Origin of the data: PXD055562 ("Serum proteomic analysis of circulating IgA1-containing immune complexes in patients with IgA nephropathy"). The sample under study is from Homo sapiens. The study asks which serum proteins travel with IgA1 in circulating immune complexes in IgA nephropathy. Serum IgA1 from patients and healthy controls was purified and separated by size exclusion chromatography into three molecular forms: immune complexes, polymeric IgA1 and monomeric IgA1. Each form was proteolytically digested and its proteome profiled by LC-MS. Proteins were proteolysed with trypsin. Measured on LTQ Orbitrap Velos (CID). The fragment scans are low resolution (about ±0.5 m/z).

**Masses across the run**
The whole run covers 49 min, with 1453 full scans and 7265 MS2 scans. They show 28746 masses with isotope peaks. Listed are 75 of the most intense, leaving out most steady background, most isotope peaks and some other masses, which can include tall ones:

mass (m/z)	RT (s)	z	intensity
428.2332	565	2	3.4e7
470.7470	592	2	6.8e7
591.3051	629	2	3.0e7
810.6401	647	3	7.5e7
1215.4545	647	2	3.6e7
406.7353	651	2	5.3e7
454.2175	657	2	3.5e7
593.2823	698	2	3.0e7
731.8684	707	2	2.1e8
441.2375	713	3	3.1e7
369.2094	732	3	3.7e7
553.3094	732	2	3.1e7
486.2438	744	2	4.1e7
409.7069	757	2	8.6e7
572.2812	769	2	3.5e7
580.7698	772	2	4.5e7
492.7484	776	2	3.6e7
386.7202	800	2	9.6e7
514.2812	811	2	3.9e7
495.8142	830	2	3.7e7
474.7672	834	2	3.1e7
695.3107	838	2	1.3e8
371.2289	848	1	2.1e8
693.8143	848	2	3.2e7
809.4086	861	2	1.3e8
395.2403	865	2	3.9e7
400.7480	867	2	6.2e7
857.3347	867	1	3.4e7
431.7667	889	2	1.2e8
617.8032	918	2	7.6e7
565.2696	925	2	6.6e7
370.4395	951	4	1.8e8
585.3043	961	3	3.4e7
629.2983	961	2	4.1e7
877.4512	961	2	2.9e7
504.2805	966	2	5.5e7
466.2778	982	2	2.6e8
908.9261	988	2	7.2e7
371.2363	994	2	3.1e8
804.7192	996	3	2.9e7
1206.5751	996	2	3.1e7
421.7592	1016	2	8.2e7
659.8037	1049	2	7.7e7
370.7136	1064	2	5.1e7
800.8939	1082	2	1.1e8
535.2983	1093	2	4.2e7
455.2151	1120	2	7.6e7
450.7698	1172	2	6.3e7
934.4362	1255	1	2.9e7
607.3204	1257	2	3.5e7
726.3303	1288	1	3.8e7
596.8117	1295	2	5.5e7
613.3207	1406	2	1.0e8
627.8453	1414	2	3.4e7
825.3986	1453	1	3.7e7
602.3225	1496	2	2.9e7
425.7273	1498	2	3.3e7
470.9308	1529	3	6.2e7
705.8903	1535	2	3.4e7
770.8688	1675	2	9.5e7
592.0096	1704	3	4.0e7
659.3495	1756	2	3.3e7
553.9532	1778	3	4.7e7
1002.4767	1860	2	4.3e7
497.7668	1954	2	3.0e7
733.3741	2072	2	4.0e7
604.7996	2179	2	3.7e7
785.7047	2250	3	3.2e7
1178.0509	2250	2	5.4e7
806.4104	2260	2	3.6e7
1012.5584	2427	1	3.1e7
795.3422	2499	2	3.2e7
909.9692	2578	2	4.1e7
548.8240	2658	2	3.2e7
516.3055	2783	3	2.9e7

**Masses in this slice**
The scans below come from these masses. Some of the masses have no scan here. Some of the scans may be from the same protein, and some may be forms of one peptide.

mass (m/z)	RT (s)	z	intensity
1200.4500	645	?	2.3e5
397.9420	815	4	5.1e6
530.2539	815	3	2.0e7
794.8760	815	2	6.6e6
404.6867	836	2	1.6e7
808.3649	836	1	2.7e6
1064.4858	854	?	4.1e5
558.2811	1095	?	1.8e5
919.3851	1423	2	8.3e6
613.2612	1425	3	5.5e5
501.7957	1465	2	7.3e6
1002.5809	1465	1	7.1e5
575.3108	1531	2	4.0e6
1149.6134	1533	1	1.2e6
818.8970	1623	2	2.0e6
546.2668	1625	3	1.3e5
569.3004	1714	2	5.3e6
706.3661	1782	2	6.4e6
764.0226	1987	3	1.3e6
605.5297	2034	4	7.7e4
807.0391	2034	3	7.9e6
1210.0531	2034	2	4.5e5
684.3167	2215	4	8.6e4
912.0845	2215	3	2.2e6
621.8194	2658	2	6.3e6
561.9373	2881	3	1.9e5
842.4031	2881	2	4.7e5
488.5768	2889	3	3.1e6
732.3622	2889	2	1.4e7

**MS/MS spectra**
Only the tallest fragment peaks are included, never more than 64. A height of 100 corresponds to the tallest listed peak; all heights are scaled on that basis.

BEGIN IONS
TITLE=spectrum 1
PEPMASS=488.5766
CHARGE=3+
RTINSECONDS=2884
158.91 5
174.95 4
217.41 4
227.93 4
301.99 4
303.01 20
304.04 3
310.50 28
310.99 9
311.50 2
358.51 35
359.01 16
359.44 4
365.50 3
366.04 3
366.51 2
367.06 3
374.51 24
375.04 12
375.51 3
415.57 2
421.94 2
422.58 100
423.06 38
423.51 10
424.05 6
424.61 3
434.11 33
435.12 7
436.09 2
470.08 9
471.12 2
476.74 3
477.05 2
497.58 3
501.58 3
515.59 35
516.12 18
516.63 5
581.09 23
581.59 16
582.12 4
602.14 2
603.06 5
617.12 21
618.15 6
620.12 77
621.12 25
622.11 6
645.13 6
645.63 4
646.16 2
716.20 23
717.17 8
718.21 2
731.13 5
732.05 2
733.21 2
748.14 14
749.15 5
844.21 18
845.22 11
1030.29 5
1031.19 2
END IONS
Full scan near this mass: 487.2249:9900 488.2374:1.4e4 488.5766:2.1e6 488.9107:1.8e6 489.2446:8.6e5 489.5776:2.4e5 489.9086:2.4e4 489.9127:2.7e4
Peptide matches:
1. SPADVFVQWMQR - 0.99
From: Immunoglobulin heavy constant mu (IGHM, P01871) (or a close relative)
Interpreted peaks: 422.58 is b8^2+, 620.12 is y4, 358.51 is b7^2+, 515.59 is b9^2+, 434.11 is y3, 310.50 is y4^2+, 621.12 is y4 isotope, 374.51 is y5^2+, 716.20 is b7, 581.09 is b10^2+, 617.12 is b6, 303.01 is y2, 844.21 is b8, 748.14 is y5, 845.22 is b8 isotope, 470.08 is b5, 717.17 is b7 isotope, 435.12 is y3 isotope, 618.15 is b6 isotope, 645.13 is b11^2+, 1030.29 is b9, 731.13 is y5-NH3, 749.15 is y5 isotope, 158.91 is immonium W, 217.41 is y3^2+, 174.95 is y1, 227.93 is a3, 497.58 is y7^2+, 1031.19 is b9 isotope, 471.12 is b5 isotope, 732.05 is y5-NH3 isotope, 602.14 is y4-H2O

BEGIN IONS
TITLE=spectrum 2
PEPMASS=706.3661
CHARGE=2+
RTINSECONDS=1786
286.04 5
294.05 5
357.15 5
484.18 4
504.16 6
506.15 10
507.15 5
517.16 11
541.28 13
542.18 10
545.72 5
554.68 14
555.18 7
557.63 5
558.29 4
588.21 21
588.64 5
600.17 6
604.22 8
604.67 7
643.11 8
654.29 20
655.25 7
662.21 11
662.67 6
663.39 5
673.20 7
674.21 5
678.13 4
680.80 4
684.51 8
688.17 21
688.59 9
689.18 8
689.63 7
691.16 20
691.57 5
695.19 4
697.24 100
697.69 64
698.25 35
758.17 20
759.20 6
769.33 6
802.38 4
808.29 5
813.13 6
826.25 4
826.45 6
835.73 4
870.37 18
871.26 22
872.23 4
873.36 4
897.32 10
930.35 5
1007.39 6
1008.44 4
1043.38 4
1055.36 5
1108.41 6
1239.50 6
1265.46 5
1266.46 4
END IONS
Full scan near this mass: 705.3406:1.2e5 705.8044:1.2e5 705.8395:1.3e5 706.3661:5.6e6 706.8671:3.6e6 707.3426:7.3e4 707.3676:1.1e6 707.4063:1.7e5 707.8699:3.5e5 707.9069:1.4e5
Peptide matches:
1. CTVTHTDLPSPLK - 0.99
From: Immunoglobulin heavy constant mu (IGHM, P01871) (or a close relative)
Interpreted peaks: 697.24 is precursor-H2O^2+, 871.26 is b8, 758.17 is b7, 654.29 is y6, 870.37 is y8, 554.68 is y10^2+, 541.28 is y5, 643.11 is b6, 604.22 is y11^2+, 655.25 is y6 isotope, 504.16 is y9^2+, 759.20 is b7 isotope, 769.33 is y7, 1007.39 is y9, 1108.41 is y10, 1265.46 is b12, 357.15 is y3, 286.04 is b3-H2O, 1055.36 is b10, 872.23 is b8 isotope, 1008.44 is y9 isotope, 1266.46 is b12 isotope

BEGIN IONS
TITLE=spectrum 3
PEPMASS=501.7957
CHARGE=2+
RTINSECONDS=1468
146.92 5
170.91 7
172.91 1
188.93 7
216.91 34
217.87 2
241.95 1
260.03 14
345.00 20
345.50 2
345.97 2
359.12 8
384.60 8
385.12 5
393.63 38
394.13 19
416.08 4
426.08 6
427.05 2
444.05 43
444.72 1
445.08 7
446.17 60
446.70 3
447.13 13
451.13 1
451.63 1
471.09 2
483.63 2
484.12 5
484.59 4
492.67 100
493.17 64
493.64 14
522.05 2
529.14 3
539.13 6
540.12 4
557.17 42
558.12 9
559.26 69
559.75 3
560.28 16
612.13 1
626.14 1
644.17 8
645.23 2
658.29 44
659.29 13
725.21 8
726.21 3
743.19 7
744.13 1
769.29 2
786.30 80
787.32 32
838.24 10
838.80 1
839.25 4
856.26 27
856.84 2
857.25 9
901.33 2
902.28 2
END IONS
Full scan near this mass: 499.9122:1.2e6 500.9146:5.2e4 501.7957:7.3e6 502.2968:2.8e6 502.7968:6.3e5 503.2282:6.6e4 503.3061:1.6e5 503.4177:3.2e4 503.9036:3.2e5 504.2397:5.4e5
Peptide matches:
1. TDQVLSVLK - 0.99
From: Apolipoprotein C-II (APOC2, P02655)
Interpreted peaks: 492.67 is precursor-H2O^2+, 786.30 is y7, 559.26 is y5, 446.17 is y4, 658.29 is y6, 444.05 is b4, 557.17 is b5, 393.63 is y7^2+, 216.91 is b2, 787.32 is y7 isotope, 856.26 is b8, 345.00 is b3, 260.03 is y2, 659.29 is y6 isotope, 838.24 is b8-H2O, 558.12 is b5 isotope, 644.17 is b6, 725.21 is b7-H2O, 359.12 is y3, 384.60 is y7-H2O^2+, 743.19 is b7, 188.93 is a2, 426.08 is b4-H2O, 539.13 is b5-H2O, 146.92 is y1, 416.08 is a4, 529.14 is a5, 901.33 is y8, 645.23 is b6 isotope, 902.28 is y8 isotope, 744.13 is b7 isotope

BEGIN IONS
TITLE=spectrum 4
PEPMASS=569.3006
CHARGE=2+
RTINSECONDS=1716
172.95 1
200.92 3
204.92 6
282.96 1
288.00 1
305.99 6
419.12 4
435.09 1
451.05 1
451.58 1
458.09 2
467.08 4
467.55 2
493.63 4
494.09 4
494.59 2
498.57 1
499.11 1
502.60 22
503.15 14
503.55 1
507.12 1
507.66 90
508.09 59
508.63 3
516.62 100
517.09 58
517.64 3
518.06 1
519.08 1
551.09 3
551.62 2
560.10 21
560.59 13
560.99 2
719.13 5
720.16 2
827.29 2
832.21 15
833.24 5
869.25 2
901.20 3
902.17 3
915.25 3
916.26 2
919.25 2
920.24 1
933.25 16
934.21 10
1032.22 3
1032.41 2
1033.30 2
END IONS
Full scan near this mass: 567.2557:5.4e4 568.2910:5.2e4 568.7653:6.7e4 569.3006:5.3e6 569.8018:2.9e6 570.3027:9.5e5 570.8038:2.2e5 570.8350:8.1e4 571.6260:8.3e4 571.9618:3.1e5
Peptide matches:
1. YFAHSILTVS - 0.99
From: Immunoglobulin heavy constant mu (IGHM, P01871) (or a close relative)
Interpreted peaks: 516.62 is b9^2+, 507.66 is b9-H2O^2+, 560.10 is precursor-H2O^2+, 933.25 is b8, 832.21 is b7, 934.21 is b8 isotope, 305.99 is y3, 204.92 is y2, 719.13 is b6, 833.24 is b7 isotope, 467.08 is b8^2+, 419.12 is y4, 915.25 is b8-H2O, 1032.22 is b9, 720.16 is b6 isotope, 916.26 is b8-H2O isotope

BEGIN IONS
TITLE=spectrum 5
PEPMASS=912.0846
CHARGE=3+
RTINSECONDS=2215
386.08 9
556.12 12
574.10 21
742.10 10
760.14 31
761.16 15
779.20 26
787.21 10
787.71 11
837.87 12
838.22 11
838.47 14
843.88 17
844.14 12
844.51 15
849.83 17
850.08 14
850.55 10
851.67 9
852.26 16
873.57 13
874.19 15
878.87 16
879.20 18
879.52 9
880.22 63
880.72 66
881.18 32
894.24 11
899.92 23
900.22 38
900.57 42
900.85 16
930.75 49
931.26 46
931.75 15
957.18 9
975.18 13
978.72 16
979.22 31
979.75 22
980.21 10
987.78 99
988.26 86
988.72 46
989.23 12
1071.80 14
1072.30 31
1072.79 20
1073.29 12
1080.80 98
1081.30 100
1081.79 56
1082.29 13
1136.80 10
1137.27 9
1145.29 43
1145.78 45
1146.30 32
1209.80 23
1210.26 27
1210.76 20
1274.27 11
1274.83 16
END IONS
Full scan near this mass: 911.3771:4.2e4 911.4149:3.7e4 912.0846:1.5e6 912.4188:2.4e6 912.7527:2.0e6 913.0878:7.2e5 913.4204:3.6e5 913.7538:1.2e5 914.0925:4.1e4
Peptide matches:
1. VSEEEWNTGETYTCVVAHEALPNR - 0.90
From: Immunoglobulin heavy constant mu (IGHM, P01871)
Interpreted peaks: 1081.30 is y19^2+, 987.78 is y18^2+, 880.72 is y16^2+, 930.75 is y17^2+, 1145.78 is y20^2+, 760.14 is b6, 1210.26 is y21^2+, 574.10 is b5, 879.20 is y23^3+, 1274.83 is y22^2+, 852.26 is y15^2+, 761.16 is b6 isotope, 874.19 is b7, 787.71 is y14^2+, 386.08 is y3

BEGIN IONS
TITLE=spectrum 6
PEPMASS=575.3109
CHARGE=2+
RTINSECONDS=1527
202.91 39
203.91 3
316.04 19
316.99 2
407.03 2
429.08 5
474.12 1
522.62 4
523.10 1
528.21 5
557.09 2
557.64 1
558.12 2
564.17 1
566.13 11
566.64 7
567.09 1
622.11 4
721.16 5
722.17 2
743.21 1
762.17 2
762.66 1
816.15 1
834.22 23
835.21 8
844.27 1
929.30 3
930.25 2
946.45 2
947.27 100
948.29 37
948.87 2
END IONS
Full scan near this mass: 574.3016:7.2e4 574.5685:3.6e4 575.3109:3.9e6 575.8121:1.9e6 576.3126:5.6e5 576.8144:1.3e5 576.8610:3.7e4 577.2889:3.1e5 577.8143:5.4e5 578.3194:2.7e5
Peptide matches:
1. YAATSQVLLPS - 0.99
From: Immunoglobulin heavy constant mu (IGHM, P01871) (or a close relative)
Interpreted peaks: 947.27 is b9, 202.91 is y2, 948.29 is b9 isotope, 834.22 is b8, 316.04 is y3, 566.13 is precursor-H2O^2+, 835.21 is b8 isotope, 429.08 is y4, 721.16 is b7, 528.21 is y5, 622.11 is b6, 929.30 is b9-H2O, 722.17 is b7 isotope

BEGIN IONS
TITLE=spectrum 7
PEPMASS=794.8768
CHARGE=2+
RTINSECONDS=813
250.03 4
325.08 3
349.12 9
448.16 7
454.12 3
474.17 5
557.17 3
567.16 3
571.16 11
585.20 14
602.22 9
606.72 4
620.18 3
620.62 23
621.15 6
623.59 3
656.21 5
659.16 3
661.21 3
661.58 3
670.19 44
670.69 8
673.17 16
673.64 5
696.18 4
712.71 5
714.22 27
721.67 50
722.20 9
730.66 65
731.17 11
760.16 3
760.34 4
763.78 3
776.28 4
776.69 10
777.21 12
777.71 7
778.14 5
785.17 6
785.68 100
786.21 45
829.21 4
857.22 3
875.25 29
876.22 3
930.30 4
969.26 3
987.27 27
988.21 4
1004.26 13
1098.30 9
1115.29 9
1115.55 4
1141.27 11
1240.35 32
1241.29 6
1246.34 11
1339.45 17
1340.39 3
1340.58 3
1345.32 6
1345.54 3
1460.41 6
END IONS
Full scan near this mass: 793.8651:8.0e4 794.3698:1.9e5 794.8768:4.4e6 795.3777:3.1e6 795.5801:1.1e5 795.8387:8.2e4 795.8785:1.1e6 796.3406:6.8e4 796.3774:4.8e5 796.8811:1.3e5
Peptide matches:
1. KDVMQGTDEHVVCK - 0.99
From: Immunoglobulin heavy constant mu (IGHM, P01871)
Interpreted peaks: 785.68 is precursor-H2O^2+, 730.66 is y13^2+, 721.67 is b13^2+ or y13-H2O^2+, 670.19 is b12^2+, 1240.35 is b11, 875.25 is b8, 714.22 is y6, 987.27 is y9, 620.62 is b11^2+, 1339.45 is b12, 673.17 is y12^2+, 585.20 is y5 or b5-NH3, 1004.26 is b9, 1246.34 is y11, 1141.27 is b10, 571.16 is b10^2+, 1115.29 is y10, 349.12 is y3, 1098.30 is y10-NH3, 602.22 is b5, 448.16 is y4, 1460.41 is y13, 1241.29 is b11 isotope, 1345.32 is y12, 474.17 is b4, 696.18 is y6-H2O, 930.30 is y8, 829.21 is y7, 250.03 is y2, 760.34 is b7, 988.21 is y9 isotope, 623.59 is y11^2+, 969.26 is y9-H2O, 857.22 is b8-H2O, 567.16 is y5-H2O, 325.08 is b3-H2O, 1340.39 is b12 isotope, 876.22 is b8 isotope, 659.16 is b6

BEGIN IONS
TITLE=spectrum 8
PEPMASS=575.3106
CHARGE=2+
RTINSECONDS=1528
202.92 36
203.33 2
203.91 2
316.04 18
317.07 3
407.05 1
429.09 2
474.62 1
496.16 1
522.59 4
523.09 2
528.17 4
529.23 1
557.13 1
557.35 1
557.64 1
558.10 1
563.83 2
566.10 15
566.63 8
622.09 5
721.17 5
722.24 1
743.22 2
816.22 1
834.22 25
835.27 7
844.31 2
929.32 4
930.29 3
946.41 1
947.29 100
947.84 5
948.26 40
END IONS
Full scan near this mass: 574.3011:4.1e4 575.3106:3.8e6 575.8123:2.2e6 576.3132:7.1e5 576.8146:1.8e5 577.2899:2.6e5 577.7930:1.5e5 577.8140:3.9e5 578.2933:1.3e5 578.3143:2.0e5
Same precursor as scan 6 and at about the same time. The peaks in common include that scan's b6, b7, b8, b9, y2, y3, y4 and y5.
Peptide matches:
1. YAATSQVLLPS - 0.99
From: Immunoglobulin heavy constant mu (IGHM, P01871) (or a close relative)
Interpreted peaks: 947.29 is b9, 202.92 is y2, 834.22 is b8, 316.04 is y3, 566.10 is precursor-H2O^2+, 835.27 is b8 isotope, 622.09 is b6, 721.17 is b7, 929.32 is b9-H2O, 528.17 is y5, 429.09 is y4, 743.22 is y7, 722.24 is b7 isotope, 529.23 is y5 isotope, 407.05 is b4, 816.22 is b8-H2O

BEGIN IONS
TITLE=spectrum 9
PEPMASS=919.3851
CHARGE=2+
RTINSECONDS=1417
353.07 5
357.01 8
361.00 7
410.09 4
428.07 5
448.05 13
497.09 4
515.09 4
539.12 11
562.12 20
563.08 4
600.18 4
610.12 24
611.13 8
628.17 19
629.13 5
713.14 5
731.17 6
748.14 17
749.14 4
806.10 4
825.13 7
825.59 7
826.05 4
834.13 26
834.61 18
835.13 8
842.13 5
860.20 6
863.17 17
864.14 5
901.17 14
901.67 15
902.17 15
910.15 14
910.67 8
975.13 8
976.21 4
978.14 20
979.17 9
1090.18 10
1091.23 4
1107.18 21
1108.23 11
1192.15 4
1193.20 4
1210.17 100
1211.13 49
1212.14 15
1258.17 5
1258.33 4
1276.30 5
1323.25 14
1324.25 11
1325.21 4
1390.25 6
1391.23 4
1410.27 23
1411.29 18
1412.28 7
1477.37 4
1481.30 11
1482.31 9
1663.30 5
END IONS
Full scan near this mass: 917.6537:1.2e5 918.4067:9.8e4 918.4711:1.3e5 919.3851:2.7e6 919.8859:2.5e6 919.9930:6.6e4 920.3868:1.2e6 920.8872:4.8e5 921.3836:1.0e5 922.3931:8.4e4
Peptide matches:
1. AVGEASICEDDWNSGER - 0.99
From: Immunoglobulin heavy constant mu (IGHM, P01871)
Interpreted peaks: 1210.17 is y10, 1211.13 is y10 isotope, 834.13 is y15^2+, 610.12 is b7-H2O, 1410.27 is y12, 1107.18 is y9, 562.12 is y5, 978.14 is y8, 628.17 is b7, 1411.29 is y12 isotope, 863.17 is y7, 748.14 is y6, 910.15 is precursor-H2O^2+, 1323.25 is y11, 448.05 is y4, 1324.25 is y11 isotope, 1481.30 is y13, 1108.23 is y9 isotope, 1090.18 is b11, 1482.31 is y13 isotope, 979.17 is y8 isotope, 357.01 is b4, 611.13 is b7-H2O isotope, 975.13 is b10, 361.00 is y3, 825.13 is y15-H2O^2+, 1390.25 is b13, 860.20 is b9, 713.14 is b8-H2O, 1276.30 is b12, 864.14 is y7 isotope, 1663.30 is b16, 842.13 is b9-H2O, 629.13 is b7 isotope, 1258.17 is b12-H2O, 428.07 is b5, 515.09 is b6, 1477.37 is b14, 600.18 is a7, 563.08 is y5 isotope, 410.09 is b5-H2O, 1193.20 is y10-NH3, 497.09 is b6-H2O, 1091.23 is b11 isotope, 1192.15 is y10-H2O, 749.14 is y6 isotope, 976.21 is b10 isotope, 1391.23 is b13 isotope

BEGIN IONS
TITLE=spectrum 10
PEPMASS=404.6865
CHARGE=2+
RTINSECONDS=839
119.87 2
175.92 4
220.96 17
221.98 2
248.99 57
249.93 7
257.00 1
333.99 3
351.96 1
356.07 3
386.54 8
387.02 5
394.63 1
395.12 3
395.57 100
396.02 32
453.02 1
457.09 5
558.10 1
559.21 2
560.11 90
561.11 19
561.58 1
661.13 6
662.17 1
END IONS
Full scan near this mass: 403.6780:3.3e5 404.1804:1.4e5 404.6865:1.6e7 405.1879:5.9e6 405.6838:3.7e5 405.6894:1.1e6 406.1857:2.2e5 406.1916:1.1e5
Peptide matches:
1. FTCTVTH - 0.98
From: Immunoglobulin heavy constant mu (IGHM, P01871) (or a close relative)
Interpreted peaks: 395.57 is precursor-H2O^2+, 560.11 is y5, 248.99 is b2, 561.11 is y5 isotope, 220.96 is a2, 661.13 is y6, 457.09 is y4, 356.07 is y3, 333.99 is b3-H2O, 662.17 is y6 isotope, 257.00 is y2, 351.96 is b3, 453.02 is b4

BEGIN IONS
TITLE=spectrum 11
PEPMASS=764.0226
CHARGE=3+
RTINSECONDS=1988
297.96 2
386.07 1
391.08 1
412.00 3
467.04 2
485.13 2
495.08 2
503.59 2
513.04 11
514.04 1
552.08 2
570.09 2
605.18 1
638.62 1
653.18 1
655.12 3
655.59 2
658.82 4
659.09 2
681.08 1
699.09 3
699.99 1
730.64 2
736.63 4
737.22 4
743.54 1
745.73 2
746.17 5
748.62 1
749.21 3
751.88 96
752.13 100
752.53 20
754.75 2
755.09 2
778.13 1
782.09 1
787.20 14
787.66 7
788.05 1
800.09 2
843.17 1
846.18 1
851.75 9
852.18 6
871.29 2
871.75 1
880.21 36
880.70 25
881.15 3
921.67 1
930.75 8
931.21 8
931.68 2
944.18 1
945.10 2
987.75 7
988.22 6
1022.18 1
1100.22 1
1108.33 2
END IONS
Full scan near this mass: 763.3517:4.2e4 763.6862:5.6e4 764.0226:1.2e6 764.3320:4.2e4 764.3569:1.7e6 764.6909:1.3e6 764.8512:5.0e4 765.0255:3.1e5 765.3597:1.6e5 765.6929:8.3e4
Peptide matches:
1. EWNTGETYTCVVAHEALPNR - 0.99
From: Immunoglobulin heavy constant mu (IGHM, P01871)
Interpreted peaks: 880.21 is y16^2+, 787.20 is y14^2+ or b14-H2O^2+, 513.04 is b4-H2O, 851.75 is y15^2+ or b15-H2O^2+, 930.75 is y17^2+, 988.22 is y18^2+, 737.22 is y13^2+, 659.09 is y18^3+, 514.04 is b4-H2O isotope

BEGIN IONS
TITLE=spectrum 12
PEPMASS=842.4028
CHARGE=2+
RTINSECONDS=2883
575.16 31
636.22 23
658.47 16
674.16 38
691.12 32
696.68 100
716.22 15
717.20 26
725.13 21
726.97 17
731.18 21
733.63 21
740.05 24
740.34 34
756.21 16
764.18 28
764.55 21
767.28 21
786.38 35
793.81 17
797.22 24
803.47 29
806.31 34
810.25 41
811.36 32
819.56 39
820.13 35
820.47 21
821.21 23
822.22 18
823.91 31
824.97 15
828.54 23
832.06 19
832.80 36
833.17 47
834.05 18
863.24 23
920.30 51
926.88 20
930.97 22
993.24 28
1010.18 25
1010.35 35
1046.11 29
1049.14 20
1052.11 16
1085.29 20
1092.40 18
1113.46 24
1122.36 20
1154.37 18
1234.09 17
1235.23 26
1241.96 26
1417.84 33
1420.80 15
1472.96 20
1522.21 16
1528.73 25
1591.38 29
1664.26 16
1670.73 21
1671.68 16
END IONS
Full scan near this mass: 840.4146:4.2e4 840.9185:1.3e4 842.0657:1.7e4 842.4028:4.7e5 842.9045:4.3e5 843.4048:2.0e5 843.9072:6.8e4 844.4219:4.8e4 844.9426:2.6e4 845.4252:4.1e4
Peptide matches:
1. GFSPADVFVQWM(ox)QR - 0.95
From: Immunoglobulin heavy constant mu (IGHM, P01871) (or a close relative)
Interpreted peaks: 696.68 is y11^2+, 920.30 is b9, 833.17 is precursor-H2O^2+, 674.16 is b7, 1010.35 is y7, 740.34 is y12^2+, 575.16 is b6, 764.18 is y5, 863.24 is y6, 636.22 is y4, 1092.40 is y8-NH3

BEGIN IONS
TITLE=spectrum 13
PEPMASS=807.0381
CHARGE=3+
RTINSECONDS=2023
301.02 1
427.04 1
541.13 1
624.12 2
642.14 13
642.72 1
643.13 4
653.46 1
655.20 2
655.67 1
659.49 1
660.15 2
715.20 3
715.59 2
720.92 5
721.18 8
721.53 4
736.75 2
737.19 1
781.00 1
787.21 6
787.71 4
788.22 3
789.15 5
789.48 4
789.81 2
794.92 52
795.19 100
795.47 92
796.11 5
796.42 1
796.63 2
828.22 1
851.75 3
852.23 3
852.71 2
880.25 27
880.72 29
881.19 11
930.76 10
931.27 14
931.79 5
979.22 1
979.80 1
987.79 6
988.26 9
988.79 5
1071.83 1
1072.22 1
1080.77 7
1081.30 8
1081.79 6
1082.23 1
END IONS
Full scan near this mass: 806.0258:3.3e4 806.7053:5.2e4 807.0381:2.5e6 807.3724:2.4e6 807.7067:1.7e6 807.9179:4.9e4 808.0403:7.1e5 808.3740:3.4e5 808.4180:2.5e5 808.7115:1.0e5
Against scan 5, this peptide measures about 315.14 Da lighter. Recurring here: scan 5's y14^2+, y16^2+, y18^2+ and y19^2+.
Peptide matches:
1. EEWNTGETYTCVVAHEALPNR - 0.90
From: Immunoglobulin heavy constant mu (IGHM, P01871)
Interpreted peaks: 880.72 is y16^2+, 931.27 is y17^2+, 642.14 is b5-H2O, 988.26 is y18^2+, 721.18 is y19^3+, 1081.30 is y19^2+, 787.71 is y14^2+

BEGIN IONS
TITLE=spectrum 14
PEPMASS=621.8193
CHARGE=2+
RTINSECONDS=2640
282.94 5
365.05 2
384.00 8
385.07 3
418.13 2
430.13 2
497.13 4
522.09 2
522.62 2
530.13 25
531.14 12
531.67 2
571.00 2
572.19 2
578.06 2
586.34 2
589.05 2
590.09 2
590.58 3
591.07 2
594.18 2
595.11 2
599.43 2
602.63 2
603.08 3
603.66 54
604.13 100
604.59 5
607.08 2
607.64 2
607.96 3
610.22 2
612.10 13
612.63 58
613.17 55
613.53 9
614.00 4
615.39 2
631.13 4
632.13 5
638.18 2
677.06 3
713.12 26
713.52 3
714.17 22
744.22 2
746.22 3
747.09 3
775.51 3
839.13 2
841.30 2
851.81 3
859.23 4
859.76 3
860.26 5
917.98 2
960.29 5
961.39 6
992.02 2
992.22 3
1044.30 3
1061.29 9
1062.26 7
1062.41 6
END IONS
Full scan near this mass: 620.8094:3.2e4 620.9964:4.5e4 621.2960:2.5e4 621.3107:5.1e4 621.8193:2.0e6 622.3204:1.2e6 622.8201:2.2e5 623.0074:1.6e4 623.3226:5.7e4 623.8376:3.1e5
Peptide matches:
1. LTCLVTDLTTY - 0.99
From: Immunoglobulin heavy constant mu (IGHM, P01871) (or a close relative)
Interpreted peaks: 612.63 is precursor-H2O^2+, 713.12 is y6, 530.13 is b5, 612.10 is y5, 1061.29 is b10, 384.00 is y3, 1062.26 is b10 isotope, 960.29 is b9, 282.94 is y2, 859.23 is b8, 497.13 is y4, 631.13 is b6, 746.22 is b7, 841.30 is b8-H2O

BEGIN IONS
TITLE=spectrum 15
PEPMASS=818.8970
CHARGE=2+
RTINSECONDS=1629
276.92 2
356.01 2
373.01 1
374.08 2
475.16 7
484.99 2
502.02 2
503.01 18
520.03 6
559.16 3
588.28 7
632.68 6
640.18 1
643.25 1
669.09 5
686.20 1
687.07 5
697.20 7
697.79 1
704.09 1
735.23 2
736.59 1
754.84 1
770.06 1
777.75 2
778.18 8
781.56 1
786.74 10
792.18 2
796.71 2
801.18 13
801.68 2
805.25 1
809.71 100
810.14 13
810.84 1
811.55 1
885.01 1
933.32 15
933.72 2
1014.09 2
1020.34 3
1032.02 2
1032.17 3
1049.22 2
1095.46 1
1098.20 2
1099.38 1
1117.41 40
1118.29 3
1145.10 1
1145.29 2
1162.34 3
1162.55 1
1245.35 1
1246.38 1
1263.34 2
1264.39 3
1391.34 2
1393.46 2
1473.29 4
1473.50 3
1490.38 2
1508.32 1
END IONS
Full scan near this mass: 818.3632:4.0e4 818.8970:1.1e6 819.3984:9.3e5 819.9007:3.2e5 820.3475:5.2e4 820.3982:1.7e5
Peptide matches:
1. QDEM(ox)PSPTFLTQVK - 0.99
From: Apolipoprotein C-II (APOC2, P02655)
Interpreted peaks: 809.71 is precursor-H2O^2+, 1117.41 is y10, 503.01 is b4-NH3, 933.32 is y8, 801.18 is b7, 588.28 is y5, 697.20 is y12^2+, 475.16 is y4, 520.03 is b4, 632.68 is y11^2+, 687.07 is b6-NH3, 1264.39 is y11, 1162.34 is b10, 559.16 is y10^2+, 1020.34 is y9, 1473.50 is b13-NH3, 1118.29 is y10 isotope, 1032.17 is b9-NH3, 1490.38 is b13, 374.08 is y3, 1263.34 is b11, 735.23 is y6, 1049.22 is b9

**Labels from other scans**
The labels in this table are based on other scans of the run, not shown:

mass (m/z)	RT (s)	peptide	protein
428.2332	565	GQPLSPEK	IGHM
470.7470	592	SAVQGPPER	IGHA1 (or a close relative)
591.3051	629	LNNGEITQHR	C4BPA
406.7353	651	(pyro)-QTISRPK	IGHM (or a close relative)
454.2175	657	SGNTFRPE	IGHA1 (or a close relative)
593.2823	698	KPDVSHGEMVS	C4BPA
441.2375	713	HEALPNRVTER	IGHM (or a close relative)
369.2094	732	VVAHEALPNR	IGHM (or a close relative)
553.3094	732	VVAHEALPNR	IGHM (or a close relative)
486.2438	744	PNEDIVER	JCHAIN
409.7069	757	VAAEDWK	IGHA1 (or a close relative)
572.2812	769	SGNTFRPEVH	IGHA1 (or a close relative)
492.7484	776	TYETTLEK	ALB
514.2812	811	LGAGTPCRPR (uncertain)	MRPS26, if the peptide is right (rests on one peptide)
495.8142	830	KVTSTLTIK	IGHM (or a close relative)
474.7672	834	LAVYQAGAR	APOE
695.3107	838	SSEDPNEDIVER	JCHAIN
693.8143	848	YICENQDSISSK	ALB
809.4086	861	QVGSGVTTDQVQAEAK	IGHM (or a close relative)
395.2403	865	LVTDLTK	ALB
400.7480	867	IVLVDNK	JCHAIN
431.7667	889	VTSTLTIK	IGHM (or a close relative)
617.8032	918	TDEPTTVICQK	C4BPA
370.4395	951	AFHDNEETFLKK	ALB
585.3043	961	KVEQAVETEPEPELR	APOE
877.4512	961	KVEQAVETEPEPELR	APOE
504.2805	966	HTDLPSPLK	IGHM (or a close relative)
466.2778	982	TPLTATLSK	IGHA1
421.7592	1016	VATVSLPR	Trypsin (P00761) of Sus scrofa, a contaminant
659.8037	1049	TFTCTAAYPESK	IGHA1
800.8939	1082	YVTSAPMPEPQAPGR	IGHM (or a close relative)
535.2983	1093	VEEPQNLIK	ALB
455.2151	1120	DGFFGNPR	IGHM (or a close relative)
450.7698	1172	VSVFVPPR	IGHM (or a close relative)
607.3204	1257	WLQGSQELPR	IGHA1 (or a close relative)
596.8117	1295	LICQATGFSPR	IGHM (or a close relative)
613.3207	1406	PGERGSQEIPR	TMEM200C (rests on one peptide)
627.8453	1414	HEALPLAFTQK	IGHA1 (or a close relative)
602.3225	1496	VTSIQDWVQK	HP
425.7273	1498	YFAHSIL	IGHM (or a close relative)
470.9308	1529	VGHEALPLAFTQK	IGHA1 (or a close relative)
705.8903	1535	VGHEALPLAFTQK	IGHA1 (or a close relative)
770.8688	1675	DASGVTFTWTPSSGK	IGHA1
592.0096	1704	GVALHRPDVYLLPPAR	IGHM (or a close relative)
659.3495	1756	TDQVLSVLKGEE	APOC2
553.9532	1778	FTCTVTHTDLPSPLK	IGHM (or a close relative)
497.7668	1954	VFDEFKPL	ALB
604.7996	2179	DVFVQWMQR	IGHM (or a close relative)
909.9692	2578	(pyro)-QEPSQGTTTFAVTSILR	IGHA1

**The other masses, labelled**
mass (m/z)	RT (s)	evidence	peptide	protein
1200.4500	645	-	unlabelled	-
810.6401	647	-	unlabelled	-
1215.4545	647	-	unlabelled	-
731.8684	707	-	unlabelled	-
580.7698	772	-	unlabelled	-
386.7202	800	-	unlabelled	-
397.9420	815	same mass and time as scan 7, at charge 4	KDVMQGTDEHVVCK	IGHM
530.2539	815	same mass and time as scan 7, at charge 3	KDVMQGTDEHVVCK	IGHM
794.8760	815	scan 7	KDVMQGTDEHVVCK	IGHM
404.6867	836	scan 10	FTCTVTH	IGHM (or a close relative)
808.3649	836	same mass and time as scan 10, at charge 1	FTCTVTH	IGHM (or a close relative)
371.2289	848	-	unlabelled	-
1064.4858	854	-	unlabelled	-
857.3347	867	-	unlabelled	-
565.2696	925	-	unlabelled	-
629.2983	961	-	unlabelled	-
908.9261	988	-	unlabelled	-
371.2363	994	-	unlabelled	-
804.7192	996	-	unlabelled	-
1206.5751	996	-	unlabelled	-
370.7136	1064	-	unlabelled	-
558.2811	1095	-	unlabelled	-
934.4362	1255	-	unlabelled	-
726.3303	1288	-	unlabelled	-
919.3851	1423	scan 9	AVGEASICEDDWNSGER	IGHM
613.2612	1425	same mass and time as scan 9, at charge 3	AVGEASICEDDWNSGER	IGHM
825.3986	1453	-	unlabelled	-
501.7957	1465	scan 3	TDQVLSVLK	APOC2
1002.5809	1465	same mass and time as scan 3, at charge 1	TDQVLSVLK	APOC2
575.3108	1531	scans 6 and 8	YAATSQVLLPS	IGHM (or a close relative)
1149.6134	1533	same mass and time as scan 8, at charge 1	YAATSQVLLPS	IGHM (or a close relative)
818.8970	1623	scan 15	QDEM(ox)PSPTFLTQVK	APOC2
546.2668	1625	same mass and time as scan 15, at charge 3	QDEM(ox)PSPTFLTQVK	APOC2
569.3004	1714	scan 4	YFAHSILTVS	IGHM (or a close relative)
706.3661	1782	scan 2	CTVTHTDLPSPLK	IGHM (or a close relative)
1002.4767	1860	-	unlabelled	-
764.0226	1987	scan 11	EWNTGETYTCVVAHEALPNR	IGHM
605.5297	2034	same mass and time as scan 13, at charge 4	EEWNTGETYTCVVAHEALPNR	IGHM
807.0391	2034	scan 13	EEWNTGETYTCVVAHEALPNR	IGHM
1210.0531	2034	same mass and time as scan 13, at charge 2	EEWNTGETYTCVVAHEALPNR	IGHM
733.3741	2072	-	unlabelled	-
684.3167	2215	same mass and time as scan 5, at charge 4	VSEEEWNTGETYTCVVAHEALPNR	IGHM
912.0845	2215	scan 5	VSEEEWNTGETYTCVVAHEALPNR	IGHM
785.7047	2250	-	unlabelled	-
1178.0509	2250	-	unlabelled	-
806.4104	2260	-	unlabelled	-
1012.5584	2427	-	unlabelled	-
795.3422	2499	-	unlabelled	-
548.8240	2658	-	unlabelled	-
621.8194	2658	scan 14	LTCLVTDLTTY	IGHM (or a close relative)
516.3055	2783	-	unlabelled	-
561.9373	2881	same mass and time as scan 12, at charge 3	GFSPADVFVQWM(ox)QR	IGHM (or a close relative)
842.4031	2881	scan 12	GFSPADVFVQWM(ox)QR	IGHM (or a close relative)
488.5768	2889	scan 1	SPADVFVQWMQR	IGHM (or a close relative)
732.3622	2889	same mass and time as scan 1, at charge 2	SPADVFVQWMQR	IGHM (or a close relative)

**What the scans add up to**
- Scans 1, 2, 4, 5, 6, 7, 8, 9, 10, 11, 12, 13 and 14: 12 peptides of Immunoglobulin heavy constant mu (IGHM, P01871). These scans cover residues 65-89, 242-252, 284-315, 355-368 and 392-423 of its 474 residues. 7 of the peptides could also come from a close relative.
- Scans 3 and 15: 2 peptides of Apolipoprotein C-II (APOC2, P02655). These scans cover residues 28-41 and 90-98 of its 101 residues.